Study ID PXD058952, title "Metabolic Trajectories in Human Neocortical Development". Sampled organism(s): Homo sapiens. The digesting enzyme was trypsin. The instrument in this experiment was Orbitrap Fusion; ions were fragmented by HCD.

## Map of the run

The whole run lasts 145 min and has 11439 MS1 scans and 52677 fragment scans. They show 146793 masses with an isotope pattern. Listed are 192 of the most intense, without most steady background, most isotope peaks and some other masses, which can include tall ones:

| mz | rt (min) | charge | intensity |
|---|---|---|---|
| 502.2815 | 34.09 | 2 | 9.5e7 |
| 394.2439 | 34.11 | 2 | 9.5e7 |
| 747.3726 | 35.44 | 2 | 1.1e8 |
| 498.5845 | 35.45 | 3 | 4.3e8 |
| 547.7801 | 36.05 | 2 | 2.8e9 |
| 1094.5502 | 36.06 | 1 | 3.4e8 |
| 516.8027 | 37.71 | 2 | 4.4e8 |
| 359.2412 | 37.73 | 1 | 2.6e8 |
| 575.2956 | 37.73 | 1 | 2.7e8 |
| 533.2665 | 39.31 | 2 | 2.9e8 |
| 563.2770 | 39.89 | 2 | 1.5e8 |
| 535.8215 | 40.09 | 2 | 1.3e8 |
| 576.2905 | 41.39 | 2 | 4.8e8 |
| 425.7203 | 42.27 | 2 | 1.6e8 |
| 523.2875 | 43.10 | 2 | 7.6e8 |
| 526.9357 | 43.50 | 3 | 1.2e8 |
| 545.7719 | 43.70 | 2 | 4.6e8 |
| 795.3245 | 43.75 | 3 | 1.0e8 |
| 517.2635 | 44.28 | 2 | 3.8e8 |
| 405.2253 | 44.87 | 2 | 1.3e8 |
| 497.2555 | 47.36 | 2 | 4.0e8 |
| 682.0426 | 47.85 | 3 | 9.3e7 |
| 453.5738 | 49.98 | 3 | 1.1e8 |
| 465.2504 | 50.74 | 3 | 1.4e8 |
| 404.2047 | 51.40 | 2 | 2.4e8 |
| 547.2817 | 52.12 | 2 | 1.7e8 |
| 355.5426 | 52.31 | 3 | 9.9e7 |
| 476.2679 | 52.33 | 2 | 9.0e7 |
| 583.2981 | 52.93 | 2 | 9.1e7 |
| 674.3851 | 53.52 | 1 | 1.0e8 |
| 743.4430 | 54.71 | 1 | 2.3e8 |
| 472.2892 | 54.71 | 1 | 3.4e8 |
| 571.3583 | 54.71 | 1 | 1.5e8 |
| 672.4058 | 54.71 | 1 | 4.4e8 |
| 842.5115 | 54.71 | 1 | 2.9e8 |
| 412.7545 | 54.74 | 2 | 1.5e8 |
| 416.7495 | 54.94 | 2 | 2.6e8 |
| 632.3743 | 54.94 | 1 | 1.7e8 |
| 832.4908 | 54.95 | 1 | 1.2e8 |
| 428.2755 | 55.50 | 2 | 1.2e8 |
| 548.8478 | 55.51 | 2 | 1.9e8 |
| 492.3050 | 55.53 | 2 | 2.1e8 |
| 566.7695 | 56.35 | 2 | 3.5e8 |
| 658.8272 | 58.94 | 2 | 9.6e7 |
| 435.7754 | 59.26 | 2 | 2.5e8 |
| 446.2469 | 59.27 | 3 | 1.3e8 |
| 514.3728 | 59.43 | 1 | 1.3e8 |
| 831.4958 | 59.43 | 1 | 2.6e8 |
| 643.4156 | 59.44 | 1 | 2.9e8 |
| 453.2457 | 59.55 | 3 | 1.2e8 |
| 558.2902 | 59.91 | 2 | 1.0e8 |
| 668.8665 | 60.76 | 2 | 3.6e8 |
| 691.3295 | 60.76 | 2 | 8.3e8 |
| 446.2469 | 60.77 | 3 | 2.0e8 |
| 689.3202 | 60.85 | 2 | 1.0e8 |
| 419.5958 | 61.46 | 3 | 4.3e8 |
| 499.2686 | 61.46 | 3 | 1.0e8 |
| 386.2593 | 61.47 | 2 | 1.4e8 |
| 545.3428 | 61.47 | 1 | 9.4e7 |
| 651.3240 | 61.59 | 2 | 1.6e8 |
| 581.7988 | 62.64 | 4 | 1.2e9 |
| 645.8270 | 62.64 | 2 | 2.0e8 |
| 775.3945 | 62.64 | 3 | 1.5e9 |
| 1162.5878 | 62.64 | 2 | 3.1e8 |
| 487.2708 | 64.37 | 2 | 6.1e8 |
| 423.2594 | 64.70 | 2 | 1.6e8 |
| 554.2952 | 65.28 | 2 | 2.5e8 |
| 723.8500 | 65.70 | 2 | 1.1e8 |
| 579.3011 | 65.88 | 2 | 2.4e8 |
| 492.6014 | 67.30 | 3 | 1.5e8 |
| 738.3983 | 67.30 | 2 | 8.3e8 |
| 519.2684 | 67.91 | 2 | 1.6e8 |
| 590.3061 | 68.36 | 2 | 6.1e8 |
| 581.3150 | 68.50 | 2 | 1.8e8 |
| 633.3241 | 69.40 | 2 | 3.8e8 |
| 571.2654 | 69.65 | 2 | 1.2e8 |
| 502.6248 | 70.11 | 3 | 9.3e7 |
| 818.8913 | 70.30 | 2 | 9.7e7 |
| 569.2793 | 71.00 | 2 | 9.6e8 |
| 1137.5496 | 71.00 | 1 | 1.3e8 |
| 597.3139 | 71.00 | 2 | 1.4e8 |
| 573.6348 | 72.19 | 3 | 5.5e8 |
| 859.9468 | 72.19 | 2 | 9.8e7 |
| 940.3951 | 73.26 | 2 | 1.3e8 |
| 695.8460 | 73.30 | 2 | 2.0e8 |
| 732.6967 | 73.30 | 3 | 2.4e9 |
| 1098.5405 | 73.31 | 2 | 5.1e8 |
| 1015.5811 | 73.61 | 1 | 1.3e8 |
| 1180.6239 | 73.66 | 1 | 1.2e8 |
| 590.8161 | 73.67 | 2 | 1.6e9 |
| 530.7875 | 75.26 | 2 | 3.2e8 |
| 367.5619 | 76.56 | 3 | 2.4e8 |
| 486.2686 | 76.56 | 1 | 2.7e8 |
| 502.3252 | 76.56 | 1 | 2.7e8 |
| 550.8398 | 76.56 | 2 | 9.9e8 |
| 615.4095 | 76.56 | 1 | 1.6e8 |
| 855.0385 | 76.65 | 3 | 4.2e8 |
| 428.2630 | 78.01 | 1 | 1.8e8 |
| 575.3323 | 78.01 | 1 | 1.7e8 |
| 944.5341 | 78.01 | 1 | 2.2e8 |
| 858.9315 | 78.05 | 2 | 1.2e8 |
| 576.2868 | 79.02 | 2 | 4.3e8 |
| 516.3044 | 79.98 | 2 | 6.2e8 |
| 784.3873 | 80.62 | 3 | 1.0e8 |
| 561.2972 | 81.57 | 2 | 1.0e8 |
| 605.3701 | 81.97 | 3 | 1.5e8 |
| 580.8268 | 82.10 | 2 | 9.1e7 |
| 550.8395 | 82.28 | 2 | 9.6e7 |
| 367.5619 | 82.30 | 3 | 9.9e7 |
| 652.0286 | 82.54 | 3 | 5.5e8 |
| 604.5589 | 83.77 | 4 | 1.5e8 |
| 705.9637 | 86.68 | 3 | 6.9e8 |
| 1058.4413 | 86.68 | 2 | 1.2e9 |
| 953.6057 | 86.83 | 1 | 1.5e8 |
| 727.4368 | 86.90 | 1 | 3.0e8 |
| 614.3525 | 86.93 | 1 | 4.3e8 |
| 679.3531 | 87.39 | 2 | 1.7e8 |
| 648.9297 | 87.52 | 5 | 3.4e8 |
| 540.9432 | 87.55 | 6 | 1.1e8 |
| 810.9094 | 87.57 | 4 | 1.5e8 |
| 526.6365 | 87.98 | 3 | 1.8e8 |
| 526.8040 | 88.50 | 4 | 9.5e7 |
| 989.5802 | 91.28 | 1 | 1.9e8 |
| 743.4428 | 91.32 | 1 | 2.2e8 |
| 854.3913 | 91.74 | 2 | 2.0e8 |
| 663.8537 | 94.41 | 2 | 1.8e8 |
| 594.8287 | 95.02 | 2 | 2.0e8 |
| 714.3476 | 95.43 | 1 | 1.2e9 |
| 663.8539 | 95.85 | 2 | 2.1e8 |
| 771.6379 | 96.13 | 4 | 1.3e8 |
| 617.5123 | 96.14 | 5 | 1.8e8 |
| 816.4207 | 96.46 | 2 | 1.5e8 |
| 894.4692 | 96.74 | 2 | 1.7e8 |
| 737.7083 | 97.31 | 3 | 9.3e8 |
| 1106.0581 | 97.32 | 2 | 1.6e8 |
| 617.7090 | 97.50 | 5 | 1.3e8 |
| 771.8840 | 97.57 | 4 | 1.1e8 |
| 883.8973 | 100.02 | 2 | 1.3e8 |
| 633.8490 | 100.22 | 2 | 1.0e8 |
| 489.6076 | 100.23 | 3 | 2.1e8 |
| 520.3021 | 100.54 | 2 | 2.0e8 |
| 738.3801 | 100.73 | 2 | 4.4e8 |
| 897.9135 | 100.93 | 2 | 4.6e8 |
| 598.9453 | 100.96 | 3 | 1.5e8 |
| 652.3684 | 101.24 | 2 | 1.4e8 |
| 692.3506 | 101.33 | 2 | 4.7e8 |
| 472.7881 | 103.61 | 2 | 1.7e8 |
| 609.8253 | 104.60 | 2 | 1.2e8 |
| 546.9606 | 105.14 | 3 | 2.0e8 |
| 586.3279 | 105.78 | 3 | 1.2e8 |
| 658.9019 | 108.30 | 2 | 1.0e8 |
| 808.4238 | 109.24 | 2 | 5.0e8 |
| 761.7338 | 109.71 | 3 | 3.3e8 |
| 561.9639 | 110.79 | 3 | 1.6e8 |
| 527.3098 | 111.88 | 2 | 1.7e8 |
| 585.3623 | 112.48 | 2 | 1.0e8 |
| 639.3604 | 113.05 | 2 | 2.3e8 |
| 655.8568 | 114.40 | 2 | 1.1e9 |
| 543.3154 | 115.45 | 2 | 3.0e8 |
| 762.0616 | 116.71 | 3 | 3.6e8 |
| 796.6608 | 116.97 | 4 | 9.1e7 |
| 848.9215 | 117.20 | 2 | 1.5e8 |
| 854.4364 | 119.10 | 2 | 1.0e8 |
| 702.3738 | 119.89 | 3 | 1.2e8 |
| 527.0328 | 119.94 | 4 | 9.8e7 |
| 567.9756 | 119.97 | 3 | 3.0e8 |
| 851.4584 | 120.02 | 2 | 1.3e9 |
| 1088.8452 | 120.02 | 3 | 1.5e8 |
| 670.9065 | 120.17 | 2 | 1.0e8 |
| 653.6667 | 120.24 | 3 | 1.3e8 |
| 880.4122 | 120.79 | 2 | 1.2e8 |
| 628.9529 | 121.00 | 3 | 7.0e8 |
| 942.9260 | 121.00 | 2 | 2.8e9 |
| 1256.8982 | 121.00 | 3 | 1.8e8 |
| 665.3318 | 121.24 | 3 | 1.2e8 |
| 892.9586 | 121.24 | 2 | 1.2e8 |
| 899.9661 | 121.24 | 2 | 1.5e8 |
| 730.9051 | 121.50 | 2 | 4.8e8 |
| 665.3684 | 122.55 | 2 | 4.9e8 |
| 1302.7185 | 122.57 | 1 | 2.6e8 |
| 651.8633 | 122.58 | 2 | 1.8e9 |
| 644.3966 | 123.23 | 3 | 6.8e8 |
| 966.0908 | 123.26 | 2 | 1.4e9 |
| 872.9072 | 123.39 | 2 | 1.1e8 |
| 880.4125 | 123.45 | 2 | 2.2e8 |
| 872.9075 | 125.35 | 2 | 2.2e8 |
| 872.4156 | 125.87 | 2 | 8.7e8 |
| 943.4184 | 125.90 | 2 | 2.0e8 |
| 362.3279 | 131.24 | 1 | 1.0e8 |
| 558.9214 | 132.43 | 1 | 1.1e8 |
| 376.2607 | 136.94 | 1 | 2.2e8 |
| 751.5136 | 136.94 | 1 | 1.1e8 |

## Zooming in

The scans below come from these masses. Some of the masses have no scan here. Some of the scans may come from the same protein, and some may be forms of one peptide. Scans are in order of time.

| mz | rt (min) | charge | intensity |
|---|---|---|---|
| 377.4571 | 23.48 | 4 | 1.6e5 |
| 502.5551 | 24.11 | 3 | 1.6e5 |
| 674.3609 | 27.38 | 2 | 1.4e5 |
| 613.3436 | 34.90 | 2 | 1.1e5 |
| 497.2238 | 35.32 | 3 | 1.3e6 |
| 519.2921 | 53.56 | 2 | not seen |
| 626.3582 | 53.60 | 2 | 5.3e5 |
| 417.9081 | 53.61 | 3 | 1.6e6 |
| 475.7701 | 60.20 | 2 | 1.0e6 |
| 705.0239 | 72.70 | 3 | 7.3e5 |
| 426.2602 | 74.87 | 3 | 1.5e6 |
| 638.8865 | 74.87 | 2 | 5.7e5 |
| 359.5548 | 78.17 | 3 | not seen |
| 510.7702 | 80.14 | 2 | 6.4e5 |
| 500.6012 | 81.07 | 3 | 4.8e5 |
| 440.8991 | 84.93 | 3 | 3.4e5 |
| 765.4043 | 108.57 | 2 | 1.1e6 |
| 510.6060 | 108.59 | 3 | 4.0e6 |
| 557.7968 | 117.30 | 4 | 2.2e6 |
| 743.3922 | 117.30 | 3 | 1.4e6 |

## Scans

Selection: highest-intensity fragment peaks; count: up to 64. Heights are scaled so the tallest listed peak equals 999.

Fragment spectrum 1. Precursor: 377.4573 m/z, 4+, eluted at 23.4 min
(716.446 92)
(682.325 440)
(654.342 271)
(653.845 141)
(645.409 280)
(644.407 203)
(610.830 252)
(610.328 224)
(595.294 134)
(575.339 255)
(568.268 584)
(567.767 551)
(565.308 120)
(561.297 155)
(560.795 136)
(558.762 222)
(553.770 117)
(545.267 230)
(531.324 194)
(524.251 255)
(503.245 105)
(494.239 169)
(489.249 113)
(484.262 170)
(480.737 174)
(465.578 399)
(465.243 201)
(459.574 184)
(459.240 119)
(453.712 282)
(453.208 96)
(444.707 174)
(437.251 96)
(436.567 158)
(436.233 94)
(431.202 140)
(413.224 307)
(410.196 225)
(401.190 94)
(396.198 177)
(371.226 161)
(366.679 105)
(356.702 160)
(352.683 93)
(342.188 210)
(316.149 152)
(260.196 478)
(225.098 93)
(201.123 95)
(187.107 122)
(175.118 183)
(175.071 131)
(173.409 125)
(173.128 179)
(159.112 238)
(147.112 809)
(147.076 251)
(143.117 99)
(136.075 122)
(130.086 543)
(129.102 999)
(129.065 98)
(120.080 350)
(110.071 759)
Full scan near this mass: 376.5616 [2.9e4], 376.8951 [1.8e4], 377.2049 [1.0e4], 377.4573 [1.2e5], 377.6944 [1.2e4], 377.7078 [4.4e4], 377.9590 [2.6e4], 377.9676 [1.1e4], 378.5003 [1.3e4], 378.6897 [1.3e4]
Interpreted peaks: [(147.112, "y1"), (260.196, "y2"), (575.339, "y5"), (356.702, "y6²⁺"), (560.795, "y9²⁺"), (610.328, "y10²⁺"), (653.845, "y11²⁺"), (436.233, "y11³⁺"), (465.243, "y12³⁺"), (201.123, "b2"), (129.102, "y1-H2O"), (130.086, "y1-NH3"), (371.226, "y3-H2O"), (173.128, "a2"), (316.149, "int. SVE"), (453.208, "int. HSVE"), (110.071, "immonium H"), (561.297, "y9²⁺ M+1"), (610.830, "y10²⁺ M+1")]
Likeliest peptide: LSSVDRHHSVEIK
Estimated confidence: 0.99
Probable co-eluting peptide: RGQAALDRLK, 3+, precursor 376.56. Ions: b3 342.188, b4 413.224, b5 484.262, y4 531.324, y5 644.407

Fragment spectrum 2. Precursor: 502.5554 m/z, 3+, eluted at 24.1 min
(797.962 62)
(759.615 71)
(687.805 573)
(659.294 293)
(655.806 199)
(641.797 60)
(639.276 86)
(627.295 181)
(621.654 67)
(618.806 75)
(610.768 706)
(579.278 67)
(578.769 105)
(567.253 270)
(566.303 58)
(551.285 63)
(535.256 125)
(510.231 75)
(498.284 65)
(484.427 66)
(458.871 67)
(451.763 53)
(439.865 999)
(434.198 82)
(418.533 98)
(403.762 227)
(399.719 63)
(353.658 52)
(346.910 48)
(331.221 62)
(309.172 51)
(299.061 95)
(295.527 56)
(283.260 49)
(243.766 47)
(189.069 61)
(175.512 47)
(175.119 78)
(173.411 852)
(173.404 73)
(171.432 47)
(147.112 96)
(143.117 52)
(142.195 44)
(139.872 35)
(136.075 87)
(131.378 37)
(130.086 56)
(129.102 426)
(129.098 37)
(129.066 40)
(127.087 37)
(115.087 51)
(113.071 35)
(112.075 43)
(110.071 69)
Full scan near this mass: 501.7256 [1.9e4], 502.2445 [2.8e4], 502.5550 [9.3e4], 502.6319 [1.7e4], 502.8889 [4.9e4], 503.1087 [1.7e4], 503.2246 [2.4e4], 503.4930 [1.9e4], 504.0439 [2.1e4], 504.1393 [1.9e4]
Interpreted peaks: [(175.119, "y1"), (331.221, "y2"), (510.231, "y8²⁺"), (567.253, "y10²⁺"), (610.768, "y11²⁺"), (659.294, "y12²⁺"), (439.865, "y12³⁺"), (687.805, "y13²⁺"), (458.871, "y13³⁺"), (189.069, "b2"), (535.256, "y10-CH4SO²⁺"), (578.769, "y11-CH4SO²⁺"), (627.295, "y12-CH4SO²⁺"), (655.806, "y13-CH4SO²⁺")]
Likeliest peptide: MGPSGGEGM[Oxidation]EPERR
Estimated confidence: 0.99

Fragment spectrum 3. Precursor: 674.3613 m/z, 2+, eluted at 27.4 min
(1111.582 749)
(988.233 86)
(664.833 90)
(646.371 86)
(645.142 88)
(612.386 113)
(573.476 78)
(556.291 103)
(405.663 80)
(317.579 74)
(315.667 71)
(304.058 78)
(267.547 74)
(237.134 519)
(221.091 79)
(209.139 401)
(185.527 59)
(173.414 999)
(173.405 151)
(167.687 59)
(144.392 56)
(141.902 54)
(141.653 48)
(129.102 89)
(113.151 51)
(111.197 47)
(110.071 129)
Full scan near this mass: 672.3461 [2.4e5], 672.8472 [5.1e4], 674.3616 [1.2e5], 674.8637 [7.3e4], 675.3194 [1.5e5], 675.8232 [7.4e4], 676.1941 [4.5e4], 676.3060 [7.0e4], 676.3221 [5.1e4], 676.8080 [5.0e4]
Interpreted peaks: [(1111.582, "y11"), (556.291, "y11²⁺"), (237.134, "b2"), (129.102, "y1-H2O"), (209.139, "a2"), (110.071, "immonium H")]
Likeliest peptide: HVPGGGNVQIQNK
Estimated confidence: 0.40

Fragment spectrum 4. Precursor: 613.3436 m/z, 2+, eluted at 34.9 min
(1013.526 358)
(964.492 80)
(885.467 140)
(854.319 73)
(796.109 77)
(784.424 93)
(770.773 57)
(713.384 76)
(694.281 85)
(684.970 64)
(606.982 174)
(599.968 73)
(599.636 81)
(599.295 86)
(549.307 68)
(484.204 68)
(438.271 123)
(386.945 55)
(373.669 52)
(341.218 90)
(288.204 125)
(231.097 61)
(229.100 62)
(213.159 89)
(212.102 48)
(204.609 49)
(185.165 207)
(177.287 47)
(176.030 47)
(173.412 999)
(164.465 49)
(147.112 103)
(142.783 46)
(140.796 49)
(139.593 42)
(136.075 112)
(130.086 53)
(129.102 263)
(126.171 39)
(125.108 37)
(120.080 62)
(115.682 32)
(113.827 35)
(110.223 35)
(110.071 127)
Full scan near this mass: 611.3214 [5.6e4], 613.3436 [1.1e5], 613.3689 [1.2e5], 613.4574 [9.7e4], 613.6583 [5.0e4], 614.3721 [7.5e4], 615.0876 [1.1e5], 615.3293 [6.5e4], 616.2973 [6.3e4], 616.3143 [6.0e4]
Interpreted peaks: [(147.112, "y1"), (438.271, "y4"), (713.384, "y7"), (784.424, "y8"), (1013.526, "y11"), (213.159, "b2"), (341.218, "b4"), (885.467, "b10"), (129.102, "y1-H2O"), (130.086, "y1-NH3"), (185.165, "a2")]
Likeliest peptide: LVGATATSSPPPK
Estimated confidence: 0.99

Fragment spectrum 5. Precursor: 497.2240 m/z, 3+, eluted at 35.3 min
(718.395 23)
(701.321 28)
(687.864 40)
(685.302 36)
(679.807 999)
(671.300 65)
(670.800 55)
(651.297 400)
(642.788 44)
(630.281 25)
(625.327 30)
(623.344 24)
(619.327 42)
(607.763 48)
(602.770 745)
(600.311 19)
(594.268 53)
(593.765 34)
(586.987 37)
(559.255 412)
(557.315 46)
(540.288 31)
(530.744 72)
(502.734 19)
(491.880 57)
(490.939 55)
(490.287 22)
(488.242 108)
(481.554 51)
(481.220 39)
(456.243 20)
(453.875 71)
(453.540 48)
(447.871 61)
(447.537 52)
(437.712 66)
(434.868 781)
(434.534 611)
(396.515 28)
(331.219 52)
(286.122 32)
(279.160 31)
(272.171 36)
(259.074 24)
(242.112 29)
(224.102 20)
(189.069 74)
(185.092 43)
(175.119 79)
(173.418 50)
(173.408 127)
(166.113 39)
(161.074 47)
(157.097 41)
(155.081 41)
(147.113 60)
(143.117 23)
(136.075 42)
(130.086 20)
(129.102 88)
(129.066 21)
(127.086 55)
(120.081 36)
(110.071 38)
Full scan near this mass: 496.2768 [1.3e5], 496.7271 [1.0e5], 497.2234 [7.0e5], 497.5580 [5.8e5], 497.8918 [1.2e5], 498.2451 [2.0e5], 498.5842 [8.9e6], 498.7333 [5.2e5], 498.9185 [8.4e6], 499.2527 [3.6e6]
Against scan 2, this peptide measures about 15.99 Da lighter. Shared peaks include scan 2's b2, y1 and y2. Shifted by that mass, divided by the ion's charge: that scan's y10²⁺ to 559.255, y11²⁺ to 602.770, y12²⁺ to 651.297, y12³⁺ to 434.534, y13²⁺ to 679.807.
Interpreted peaks: [(175.119, "y1"), (331.219, "y2"), (166.113, "y2²⁺"), (557.315, "y4"), (279.160, "y4²⁺"), (437.712, "y7²⁺"), (530.744, "y9²⁺"), (559.255, "y10²⁺"), (602.770, "y11²⁺"), (651.297, "y12²⁺"), (434.534, "y12³⁺"), (679.807, "y13²⁺"), (453.540, "y13³⁺"), (189.069, "b2"), (286.122, "b3"), (540.288, "y4-NH3"), (593.765, "y11-H2O²⁺"), (642.788, "y12-NH3²⁺"), (670.800, "y13-H2O²⁺"), (671.300, "y13-NH3²⁺"), (161.074, "a2"), (127.086, "int. GP-CO"), (155.081, "int. GP"), (157.097, "int. PS-CO"), (185.092, "int. PS"), (224.102, "int. GPS-H2O"), (242.112, "int. GPS"), (434.868, "y12³⁺ M+1"), (453.875, "y13³⁺ M+1")]
Likeliest peptide: MGPSGGEGMEPERR
Estimated confidence: 0.99

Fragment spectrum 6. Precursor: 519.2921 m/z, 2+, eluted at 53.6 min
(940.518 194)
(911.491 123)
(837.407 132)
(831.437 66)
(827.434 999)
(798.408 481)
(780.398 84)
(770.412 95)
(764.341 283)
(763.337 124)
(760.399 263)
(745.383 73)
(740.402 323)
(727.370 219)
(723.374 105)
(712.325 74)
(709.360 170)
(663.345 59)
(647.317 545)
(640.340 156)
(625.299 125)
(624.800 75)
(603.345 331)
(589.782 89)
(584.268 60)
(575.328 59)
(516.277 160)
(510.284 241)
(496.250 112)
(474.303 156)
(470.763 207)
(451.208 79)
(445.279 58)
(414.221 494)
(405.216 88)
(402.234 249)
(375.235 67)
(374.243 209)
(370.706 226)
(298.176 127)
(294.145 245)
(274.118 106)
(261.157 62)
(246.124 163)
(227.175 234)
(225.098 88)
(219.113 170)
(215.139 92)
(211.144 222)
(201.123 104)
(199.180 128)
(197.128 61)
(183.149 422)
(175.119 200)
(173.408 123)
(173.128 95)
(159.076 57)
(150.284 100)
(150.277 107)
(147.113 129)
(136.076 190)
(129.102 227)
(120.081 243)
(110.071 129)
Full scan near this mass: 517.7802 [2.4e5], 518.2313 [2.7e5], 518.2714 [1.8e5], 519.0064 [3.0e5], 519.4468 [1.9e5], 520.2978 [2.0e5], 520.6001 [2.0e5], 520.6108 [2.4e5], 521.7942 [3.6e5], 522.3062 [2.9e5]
Interpreted peaks: [(175.119, "y1"), (375.235, "y3"), (474.303, "y4"), (603.345, "y5"), (740.402, "y6"), (370.706, "y6²⁺"), (827.434, "y7"), (414.221, "y7²⁺"), (940.518, "y8"), (470.763, "y8²⁺"), (211.144, "b2"), (298.176, "b3"), (663.345, "b6"), (723.374, "y6-NH3"), (405.216, "y7-H2O²⁺"), (183.149, "a2"), (510.284, "prec-H2O²⁺"), (173.128, "int. LS-CO"), (201.123, "int. LS"), (225.098, "int. SH"), (110.071, "immonium H")]
Likeliest peptide: PLSHEVISR
Estimated confidence: 0.99

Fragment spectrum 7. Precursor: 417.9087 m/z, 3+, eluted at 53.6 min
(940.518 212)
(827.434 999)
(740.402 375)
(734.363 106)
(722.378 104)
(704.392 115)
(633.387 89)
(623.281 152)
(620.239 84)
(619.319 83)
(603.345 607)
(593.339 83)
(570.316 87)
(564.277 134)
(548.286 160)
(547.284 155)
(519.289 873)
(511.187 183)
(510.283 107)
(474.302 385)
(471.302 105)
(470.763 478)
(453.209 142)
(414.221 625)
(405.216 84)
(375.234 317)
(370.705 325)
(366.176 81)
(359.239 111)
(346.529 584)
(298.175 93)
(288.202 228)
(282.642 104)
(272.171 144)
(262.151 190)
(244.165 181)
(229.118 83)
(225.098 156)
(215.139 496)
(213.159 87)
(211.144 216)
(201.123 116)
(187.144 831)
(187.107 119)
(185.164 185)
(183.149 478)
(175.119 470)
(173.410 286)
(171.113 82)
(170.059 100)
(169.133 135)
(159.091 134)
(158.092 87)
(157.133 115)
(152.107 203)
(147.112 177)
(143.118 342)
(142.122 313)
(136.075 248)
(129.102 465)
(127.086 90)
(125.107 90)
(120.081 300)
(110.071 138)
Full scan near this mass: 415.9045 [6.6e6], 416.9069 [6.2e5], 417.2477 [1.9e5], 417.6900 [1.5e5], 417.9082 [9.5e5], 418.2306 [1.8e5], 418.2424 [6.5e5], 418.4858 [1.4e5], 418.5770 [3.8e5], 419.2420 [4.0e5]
Against scan 6, this peptide measures about 214.13 Da heavier. Recurring here: scan 6's y4, y5, y6, y6²⁺, y7, y7²⁺, y8 and y8²⁺.
Interpreted peaks: [(175.119, "y1"), (262.151, "y2"), (375.234, "y3"), (474.302, "y4"), (603.345, "y5"), (740.402, "y6"), (370.705, "y6²⁺"), (827.434, "y7"), (414.221, "y7²⁺"), (940.518, "y8"), (470.763, "y8²⁺"), (519.289, "y9²⁺"), (346.529, "y9³⁺"), (215.139, "b2"), (158.092, "y1-NH3"), (405.216, "y7-H2O²⁺"), (510.283, "y9-H2O²⁺"), (187.144, "a2"), (183.149, "int. PL-CO"), (185.164, "int. VI-CO"), (201.123, "int. LS"), (211.144, "int. PL"), (213.159, "int. VI"), (225.098, "int. SH"), (229.118, "int. EV"), (298.175, "int. PLS"), (366.176, "int. HEV"), (453.209, "int. SHEV"), (564.277, "int. PLSHE"), (110.071, "immonium H")]
Likeliest peptide: LTPLSHEVISR
Estimated confidence: 0.99

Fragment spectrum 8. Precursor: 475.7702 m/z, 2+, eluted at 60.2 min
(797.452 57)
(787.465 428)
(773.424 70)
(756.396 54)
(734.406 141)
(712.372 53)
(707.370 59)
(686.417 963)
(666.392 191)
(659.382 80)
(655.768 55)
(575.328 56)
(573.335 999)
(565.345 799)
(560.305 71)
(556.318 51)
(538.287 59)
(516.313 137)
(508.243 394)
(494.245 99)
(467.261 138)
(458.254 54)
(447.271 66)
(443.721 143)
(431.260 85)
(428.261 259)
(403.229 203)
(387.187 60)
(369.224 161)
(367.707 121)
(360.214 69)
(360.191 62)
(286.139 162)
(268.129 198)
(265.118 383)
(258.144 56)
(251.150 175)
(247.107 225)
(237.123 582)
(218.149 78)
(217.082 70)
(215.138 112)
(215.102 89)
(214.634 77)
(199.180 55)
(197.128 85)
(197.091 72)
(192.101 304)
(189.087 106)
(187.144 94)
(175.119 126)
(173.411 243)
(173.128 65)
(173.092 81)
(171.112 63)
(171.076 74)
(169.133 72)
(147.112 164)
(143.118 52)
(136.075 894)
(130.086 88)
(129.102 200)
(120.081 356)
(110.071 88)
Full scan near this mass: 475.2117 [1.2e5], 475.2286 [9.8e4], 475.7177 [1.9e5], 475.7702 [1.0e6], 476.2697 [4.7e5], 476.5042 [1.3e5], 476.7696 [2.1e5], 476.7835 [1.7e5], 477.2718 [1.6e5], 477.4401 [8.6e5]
Interpreted peaks: [(147.112, "y1"), (218.149, "y2"), (403.229, "y4"), (516.313, "y5"), (573.335, "y6"), (686.417, "y7"), (787.465, "y8"), (265.118, "b2"), (129.102, "y1-H2O"), (130.086, "y1-NH3"), (247.107, "b2-H2O"), (360.191, "b3-H2O"), (237.123, "a2"), (143.118, "int. IG-CO"), (171.112, "int. IG"), (187.144, "int. TI-CO"), (197.128, "int. TI-H2O"), (215.138, "int. TI"), (136.075, "immonium Y")]
Likeliest peptide: YTIGLGQAK
Estimated confidence: 0.99

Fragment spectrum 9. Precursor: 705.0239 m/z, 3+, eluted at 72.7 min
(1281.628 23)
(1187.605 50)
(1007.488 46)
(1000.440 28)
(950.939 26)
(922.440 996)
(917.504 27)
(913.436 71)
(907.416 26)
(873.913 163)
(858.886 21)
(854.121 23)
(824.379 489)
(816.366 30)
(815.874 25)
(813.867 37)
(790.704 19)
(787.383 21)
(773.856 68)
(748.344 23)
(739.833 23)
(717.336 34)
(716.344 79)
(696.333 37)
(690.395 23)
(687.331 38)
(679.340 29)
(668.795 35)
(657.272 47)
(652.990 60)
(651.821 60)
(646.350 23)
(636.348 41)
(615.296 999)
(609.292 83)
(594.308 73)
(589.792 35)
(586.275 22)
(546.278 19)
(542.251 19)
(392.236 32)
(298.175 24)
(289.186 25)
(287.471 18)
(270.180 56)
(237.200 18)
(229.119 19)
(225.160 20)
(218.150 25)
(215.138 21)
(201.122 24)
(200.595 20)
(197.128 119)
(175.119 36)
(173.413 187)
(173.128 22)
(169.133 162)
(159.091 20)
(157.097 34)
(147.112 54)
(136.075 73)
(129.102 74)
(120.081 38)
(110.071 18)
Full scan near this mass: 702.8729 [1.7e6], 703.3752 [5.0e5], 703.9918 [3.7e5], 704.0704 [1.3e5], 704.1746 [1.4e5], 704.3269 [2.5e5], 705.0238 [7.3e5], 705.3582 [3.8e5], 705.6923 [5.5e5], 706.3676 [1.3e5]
Interpreted peaks: [(147.112, "y1"), (218.150, "y2"), (289.186, "y3"), (1187.605, "y12"), (594.308, "y12²⁺"), (651.821, "y13²⁺"), (716.344, "y14²⁺"), (773.856, "y15²⁺"), (824.379, "y16²⁺"), (873.913, "y17²⁺"), (922.440, "y18²⁺"), (615.296, "y18³⁺"), (652.990, "y19³⁺"), (1007.488, "y20²⁺"), (157.097, "b2"), (270.180, "b3"), (201.122, "y2-NH3"), (815.874, "y16-NH3²⁺"), (913.436, "y18-H2O²⁺"), (129.102, "a2"), (169.133, "int. PV-CO"), (197.128, "int. PV"), (298.175, "int. PVT"), (657.272, "int. PVTDEN[Deamidated]")]
Likeliest peptide: VGIPVTDEN[Deamidated]GNRLGESANAAK
Estimated confidence: 0.98

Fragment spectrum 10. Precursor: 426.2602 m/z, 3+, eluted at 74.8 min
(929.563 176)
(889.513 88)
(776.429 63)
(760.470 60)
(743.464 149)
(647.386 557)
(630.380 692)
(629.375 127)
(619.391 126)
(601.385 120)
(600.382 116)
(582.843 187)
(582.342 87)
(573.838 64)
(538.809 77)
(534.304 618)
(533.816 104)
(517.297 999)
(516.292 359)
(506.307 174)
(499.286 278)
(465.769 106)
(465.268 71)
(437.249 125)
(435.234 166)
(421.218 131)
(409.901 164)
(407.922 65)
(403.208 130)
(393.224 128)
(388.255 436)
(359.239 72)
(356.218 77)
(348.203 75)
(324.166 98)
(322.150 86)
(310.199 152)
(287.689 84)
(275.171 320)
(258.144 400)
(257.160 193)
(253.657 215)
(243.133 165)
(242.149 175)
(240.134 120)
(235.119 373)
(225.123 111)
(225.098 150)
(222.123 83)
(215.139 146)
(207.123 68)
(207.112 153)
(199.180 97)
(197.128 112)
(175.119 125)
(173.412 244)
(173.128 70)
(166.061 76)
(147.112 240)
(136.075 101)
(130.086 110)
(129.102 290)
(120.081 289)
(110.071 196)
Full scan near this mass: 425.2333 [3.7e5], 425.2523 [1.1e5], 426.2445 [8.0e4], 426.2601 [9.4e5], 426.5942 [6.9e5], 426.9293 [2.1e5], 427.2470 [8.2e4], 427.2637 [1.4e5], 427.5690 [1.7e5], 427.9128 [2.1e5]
Interpreted peaks: [(147.112, "y1"), (275.171, "y2"), (388.255, "y3"), (517.297, "y4"), (630.380, "y5"), (743.464, "y6"), (929.563, "y8"), (533.816, "y9²⁺"), (582.342, "y10²⁺"), (348.203, "b3"), (435.234, "b4"), (534.304, "b5"), (647.386, "b6"), (760.470, "b7"), (889.513, "b8"), (129.102, "y1-H2O"), (130.086, "y1-NH3"), (257.160, "y2-H2O"), (258.144, "y2-NH3"), (499.286, "y4-H2O"), (516.292, "b5-H2O"), (629.375, "b6-H2O"), (506.307, "a5"), (619.391, "a6"), (207.123, "int. PH-CO"), (215.139, "int. LE-CO"), (225.098, "int. HS"), (225.123, "int. LE-H2O"), (235.119, "int. PH"), (242.149, "int. IQ"), (243.133, "int. LE"), (322.150, "int. PHS"), (324.166, "int. HSV"), (356.218, "int. LLE"), (421.218, "int. PHSV"), (437.249, "int. HSVL"), (110.071, "immonium H")]
Likeliest peptide: LPHSVLLEIQK
Estimated confidence: 0.99

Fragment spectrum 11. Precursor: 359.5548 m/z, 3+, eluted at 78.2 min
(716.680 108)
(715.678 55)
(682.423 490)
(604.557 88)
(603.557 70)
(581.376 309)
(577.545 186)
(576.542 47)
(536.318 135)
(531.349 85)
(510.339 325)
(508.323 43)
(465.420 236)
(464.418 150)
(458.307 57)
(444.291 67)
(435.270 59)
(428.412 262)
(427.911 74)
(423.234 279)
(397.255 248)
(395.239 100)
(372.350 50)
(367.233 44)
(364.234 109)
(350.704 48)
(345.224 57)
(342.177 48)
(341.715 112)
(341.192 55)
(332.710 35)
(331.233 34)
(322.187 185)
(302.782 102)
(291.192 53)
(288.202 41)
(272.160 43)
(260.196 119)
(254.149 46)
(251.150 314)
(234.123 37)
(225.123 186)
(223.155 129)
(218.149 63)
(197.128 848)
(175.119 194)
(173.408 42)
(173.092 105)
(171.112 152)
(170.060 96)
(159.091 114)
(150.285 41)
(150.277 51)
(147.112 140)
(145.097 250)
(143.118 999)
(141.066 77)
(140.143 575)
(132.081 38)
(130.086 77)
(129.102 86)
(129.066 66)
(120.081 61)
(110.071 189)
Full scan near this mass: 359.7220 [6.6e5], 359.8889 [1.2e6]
Interpreted peaks: -
Likeliest peptide: none found

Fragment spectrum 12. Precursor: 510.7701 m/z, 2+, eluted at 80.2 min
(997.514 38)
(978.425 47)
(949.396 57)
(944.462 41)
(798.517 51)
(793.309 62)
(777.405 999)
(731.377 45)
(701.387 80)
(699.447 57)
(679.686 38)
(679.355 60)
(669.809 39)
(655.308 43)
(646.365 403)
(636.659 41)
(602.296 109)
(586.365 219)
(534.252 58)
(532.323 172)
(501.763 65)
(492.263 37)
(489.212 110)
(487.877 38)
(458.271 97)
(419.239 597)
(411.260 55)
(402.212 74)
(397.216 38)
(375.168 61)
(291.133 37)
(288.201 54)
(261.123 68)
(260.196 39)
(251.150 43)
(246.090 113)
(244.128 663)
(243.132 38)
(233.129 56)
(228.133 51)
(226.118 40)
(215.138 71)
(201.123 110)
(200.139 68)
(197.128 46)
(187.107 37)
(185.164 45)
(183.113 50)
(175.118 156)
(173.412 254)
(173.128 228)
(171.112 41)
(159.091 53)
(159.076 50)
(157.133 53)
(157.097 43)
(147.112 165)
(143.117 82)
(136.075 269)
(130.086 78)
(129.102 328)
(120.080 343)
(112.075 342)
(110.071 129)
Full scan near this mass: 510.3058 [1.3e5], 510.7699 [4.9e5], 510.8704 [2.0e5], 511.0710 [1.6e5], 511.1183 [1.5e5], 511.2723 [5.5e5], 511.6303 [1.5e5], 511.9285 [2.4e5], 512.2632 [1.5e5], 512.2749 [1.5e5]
Interpreted peaks: [(175.118, "y1"), (419.239, "y3"), (532.323, "y4"), (646.365, "y5"), (777.405, "y6"), (244.128, "b2"), (375.168, "b3"), (489.212, "b4"), (602.296, "b5"), (402.212, "y3-NH3"), (226.118, "b2-H2O"), (501.763, "prec-H2O²⁺"), (200.139, "int. NI-CO"), (228.133, "int. NI"), (246.090, "int. MN"), (120.080, "immonium F")]
Likeliest peptide: SK[Formyl]MNIPFR
Estimated confidence: 0.55
Also possible: [Formyl]-SKMNIPFR (prob. 0.30)
The doubt is over which residue is modified.

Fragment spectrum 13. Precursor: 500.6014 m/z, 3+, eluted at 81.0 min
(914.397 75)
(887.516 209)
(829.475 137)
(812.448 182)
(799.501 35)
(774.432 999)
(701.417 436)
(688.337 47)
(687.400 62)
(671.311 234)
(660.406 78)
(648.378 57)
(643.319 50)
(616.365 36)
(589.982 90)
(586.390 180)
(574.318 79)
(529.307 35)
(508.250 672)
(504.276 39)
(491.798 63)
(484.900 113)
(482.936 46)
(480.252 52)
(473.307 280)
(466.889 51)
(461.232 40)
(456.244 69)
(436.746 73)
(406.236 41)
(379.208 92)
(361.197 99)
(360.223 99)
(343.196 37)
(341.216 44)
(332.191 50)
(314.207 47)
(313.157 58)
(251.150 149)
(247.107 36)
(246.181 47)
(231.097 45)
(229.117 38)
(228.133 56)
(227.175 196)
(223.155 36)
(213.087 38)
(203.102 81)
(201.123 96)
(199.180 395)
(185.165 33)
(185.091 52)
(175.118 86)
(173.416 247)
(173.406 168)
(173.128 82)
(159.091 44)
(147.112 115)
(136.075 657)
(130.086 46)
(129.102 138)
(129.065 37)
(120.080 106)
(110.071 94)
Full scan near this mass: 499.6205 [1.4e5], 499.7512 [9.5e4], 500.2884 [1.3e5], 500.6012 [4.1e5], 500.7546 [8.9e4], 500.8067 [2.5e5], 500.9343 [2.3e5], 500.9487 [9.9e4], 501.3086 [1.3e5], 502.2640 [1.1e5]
Interpreted peaks: [(147.112, "y1"), (246.181, "y2"), (360.223, "y3"), (473.307, "y4"), (586.390, "y5"), (701.417, "y6"), (829.475, "y7"), (251.150, "b2"), (379.208, "b3"), (508.250, "b4"), (671.311, "b5"), (914.397, "b7"), (129.102, "y1-H2O"), (130.086, "y1-NH3"), (343.196, "y3-NH3"), (812.448, "y7-NH3"), (406.236, "y7-H2O²⁺"), (361.197, "b3-H2O"), (223.155, "a2"), (480.252, "a4"), (643.319, "a5"), (199.180, "int. LL-CO"), (201.123, "int. DL-CO"), (227.175, "int. LL"), (228.133, "int. LN"), (229.117, "int. DL"), (341.216, "int. LLN"), (456.244, "int. DLLN"), (110.071, "immonium H"), (136.075, "immonium Y")]
Likeliest peptide: HLQEYQDLLNVK
Estimated confidence: 0.99

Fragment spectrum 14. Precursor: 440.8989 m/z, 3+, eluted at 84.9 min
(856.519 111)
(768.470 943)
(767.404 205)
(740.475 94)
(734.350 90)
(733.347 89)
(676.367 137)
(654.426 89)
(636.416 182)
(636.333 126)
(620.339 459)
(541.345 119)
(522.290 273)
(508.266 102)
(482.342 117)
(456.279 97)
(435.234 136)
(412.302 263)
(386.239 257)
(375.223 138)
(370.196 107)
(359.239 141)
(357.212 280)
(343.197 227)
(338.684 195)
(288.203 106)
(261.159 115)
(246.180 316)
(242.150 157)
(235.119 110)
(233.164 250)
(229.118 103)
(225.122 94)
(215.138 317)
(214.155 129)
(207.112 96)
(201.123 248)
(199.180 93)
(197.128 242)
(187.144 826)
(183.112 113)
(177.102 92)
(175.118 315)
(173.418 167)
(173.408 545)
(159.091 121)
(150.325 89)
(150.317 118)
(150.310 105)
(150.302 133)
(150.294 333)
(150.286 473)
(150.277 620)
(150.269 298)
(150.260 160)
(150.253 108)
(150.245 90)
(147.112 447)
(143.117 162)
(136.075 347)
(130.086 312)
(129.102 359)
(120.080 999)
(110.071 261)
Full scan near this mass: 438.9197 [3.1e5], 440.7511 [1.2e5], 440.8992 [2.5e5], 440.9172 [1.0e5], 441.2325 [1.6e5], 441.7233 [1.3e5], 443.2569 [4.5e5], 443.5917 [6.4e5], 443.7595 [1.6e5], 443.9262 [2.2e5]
Interpreted peaks: [(147.112, "y1"), (246.180, "y2"), (375.223, "y3"), (522.290, "y4"), (636.333, "y5"), (215.138, "b2"), (343.197, "b3"), (456.279, "b4"), (129.102, "y1-H2O"), (130.086, "y1-NH3"), (357.212, "y3-H2O"), (733.347, "y6-NH3"), (197.128, "b2-H2O"), (187.144, "a2"), (120.080, "immonium F")]
Likeliest peptide: TLQLDNNFEVK
Estimated confidence: 0.99

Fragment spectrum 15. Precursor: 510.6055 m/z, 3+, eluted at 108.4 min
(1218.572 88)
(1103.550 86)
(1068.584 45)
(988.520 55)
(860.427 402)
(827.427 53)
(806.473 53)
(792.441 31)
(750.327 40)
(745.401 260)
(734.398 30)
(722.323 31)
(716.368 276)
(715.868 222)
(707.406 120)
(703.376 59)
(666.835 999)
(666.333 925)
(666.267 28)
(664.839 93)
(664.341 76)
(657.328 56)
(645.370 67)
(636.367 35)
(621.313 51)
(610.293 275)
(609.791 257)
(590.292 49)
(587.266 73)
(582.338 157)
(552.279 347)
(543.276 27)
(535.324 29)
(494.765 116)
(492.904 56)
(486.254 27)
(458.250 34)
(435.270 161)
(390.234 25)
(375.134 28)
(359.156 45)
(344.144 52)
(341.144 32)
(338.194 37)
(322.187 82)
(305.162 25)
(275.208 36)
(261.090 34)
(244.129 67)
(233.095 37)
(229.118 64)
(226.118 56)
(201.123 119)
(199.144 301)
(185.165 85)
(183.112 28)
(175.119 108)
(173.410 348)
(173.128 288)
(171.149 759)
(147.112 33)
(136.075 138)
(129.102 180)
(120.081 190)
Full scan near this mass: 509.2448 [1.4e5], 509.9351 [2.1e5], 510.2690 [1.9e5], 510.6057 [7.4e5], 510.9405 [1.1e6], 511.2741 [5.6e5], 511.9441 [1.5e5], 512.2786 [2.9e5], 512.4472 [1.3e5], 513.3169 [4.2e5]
Interpreted peaks: [(175.119, "y1"), (322.187, "y2"), (435.270, "y3"), (582.338, "y4"), (745.401, "y5"), (860.427, "y6"), (988.520, "y7"), (494.765, "y7²⁺"), (1103.550, "y8"), (552.279, "y8²⁺"), (1218.572, "y9"), (609.791, "y9²⁺"), (666.333, "y10²⁺"), (715.868, "y11²⁺"), (199.144, "b2"), (305.162, "y2-NH3"), (486.254, "y7-NH3²⁺"), (543.276, "y8-H2O²⁺"), (657.328, "y10-H2O²⁺"), (171.149, "a2"), (201.123, "int. LD-CO"), (229.118, "int. LD"), (244.129, "int. DK"), (344.144, "int. LDD"), (359.156, "int. DDK"), (120.081, "immonium F"), (136.075, "immonium Y"), (610.293, "y9²⁺ M+1"), (666.835, "y10²⁺ M+1"), (716.368, "y11²⁺ M+1")]
Likeliest peptide: VVLDDKDYFLFR
Estimated confidence: 0.99

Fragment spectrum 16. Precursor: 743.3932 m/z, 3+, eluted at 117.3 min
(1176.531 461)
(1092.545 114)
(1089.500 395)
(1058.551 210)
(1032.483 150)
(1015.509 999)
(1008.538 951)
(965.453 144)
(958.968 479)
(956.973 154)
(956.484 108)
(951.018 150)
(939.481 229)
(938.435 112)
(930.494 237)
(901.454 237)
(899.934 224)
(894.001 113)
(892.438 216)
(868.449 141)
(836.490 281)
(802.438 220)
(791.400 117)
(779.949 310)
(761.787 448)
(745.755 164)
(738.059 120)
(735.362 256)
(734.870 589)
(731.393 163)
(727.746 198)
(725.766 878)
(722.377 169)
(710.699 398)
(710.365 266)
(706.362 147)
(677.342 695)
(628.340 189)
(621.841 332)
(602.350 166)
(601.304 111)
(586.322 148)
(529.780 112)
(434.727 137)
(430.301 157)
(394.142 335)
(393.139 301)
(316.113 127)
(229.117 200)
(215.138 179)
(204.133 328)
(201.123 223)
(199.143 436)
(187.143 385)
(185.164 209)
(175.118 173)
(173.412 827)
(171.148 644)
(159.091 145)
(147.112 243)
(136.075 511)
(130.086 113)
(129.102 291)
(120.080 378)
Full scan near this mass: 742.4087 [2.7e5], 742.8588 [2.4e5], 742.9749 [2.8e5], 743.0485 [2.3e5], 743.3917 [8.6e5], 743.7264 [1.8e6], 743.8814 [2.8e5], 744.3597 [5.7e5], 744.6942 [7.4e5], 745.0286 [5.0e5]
Compared with scan 15, the neutral mass is about 698.36 Da heavier. The peaks in common include scan 15's b2. Shifted by that mass, divided by the ion's charge: that scan's y8²⁺ to 901.454 (y15²⁺ here), y9²⁺ to 958.968 (y16²⁺ here), y10²⁺ to 1015.509 (y17²⁺ here).
Interpreted peaks: [(147.112, "y1"), (204.133, "y2"), (430.301, "y4"), (602.350, "y6"), (722.377, "y12²⁺"), (901.454, "y15²⁺"), (958.968, "y16²⁺"), (1015.509, "y17²⁺"), (677.342, "y17³⁺"), (710.365, "y18³⁺"), (199.143, "b2"), (899.934, "b15²⁺"), (129.102, "y1-H2O"), (130.086, "y1-NH3"), (171.148, "a2"), (120.080, "immonium F"), (136.075, "immonium Y"), (710.699, "y18³⁺ M+1")]
Likeliest peptide: VVLDDKDYFLFRDGDILGK
Estimated confidence: 0.99

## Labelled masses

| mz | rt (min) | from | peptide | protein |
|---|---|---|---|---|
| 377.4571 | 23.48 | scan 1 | LSSVDRHHSVEIK | SAFB2 |
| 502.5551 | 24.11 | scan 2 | MGPSGGEGM[Oxidation]EPERR | LASP1 |
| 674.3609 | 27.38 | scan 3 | HVPGGGNVQIQNK (only a guess) | MAP4, if the peptide is right |
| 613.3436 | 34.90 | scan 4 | LVGATATSSPPPK | FYTTD1 |
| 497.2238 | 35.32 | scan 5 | MGPSGGEGMEPERR | LASP1 |
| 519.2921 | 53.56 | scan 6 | PLSHEVISR | EIF2S3 (or a close relative) |
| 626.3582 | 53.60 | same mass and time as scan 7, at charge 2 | LTPLSHEVISR | EIF2S3 (or a close relative) |
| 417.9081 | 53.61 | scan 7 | LTPLSHEVISR | EIF2S3 (or a close relative) |
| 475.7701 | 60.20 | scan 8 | YTIGLGQAK | HMGCS1 |
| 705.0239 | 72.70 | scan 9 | VGIPVTDEN[Deamidated]GNRLGESANAAK | SFXN1 |
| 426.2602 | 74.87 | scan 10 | LPHSVLLEIQK | PSAT1 |
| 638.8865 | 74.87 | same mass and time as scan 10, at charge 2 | LPHSVLLEIQK | PSAT1 |
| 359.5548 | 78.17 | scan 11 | unknown | - |
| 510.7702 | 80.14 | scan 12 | SK[Formyl]MNIPFR (site uncertain) | PSAT1 |
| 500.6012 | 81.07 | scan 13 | HLQEYQDLLNVK | GFAP |
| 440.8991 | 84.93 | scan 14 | TLQLDNNFEVK | PRPF19 |
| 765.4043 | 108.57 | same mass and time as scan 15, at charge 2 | VVLDDKDYFLFR | HSPE1 |
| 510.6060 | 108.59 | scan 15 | VVLDDKDYFLFR | HSPE1 |
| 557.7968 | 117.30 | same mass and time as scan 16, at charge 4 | VVLDDKDYFLFRDGDILGK | HSPE1 |
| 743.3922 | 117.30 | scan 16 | VVLDDKDYFLFRDGDILGK | HSPE1 |

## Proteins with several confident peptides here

- Scans 6 and 7: 2 peptides of Eukaryotic translation initiation factor 2 subunit 3 (EIF2S3, P41091). These scans cover residues 28-38 of its 472 residues. Each could also come from a close relative.
- Scans 10 and 12: 2 peptides of Phosphoserine aminotransferase (PSAT1, Q9Y617). These scans cover residues 17-27 and 299-306 of its 370 residues.
- Scans 15 and 16: 2 peptides of 10 kDa heat shock protein, mitochondrial (HSPE1, P61604). These scans cover residues 81-99 of its 102 residues.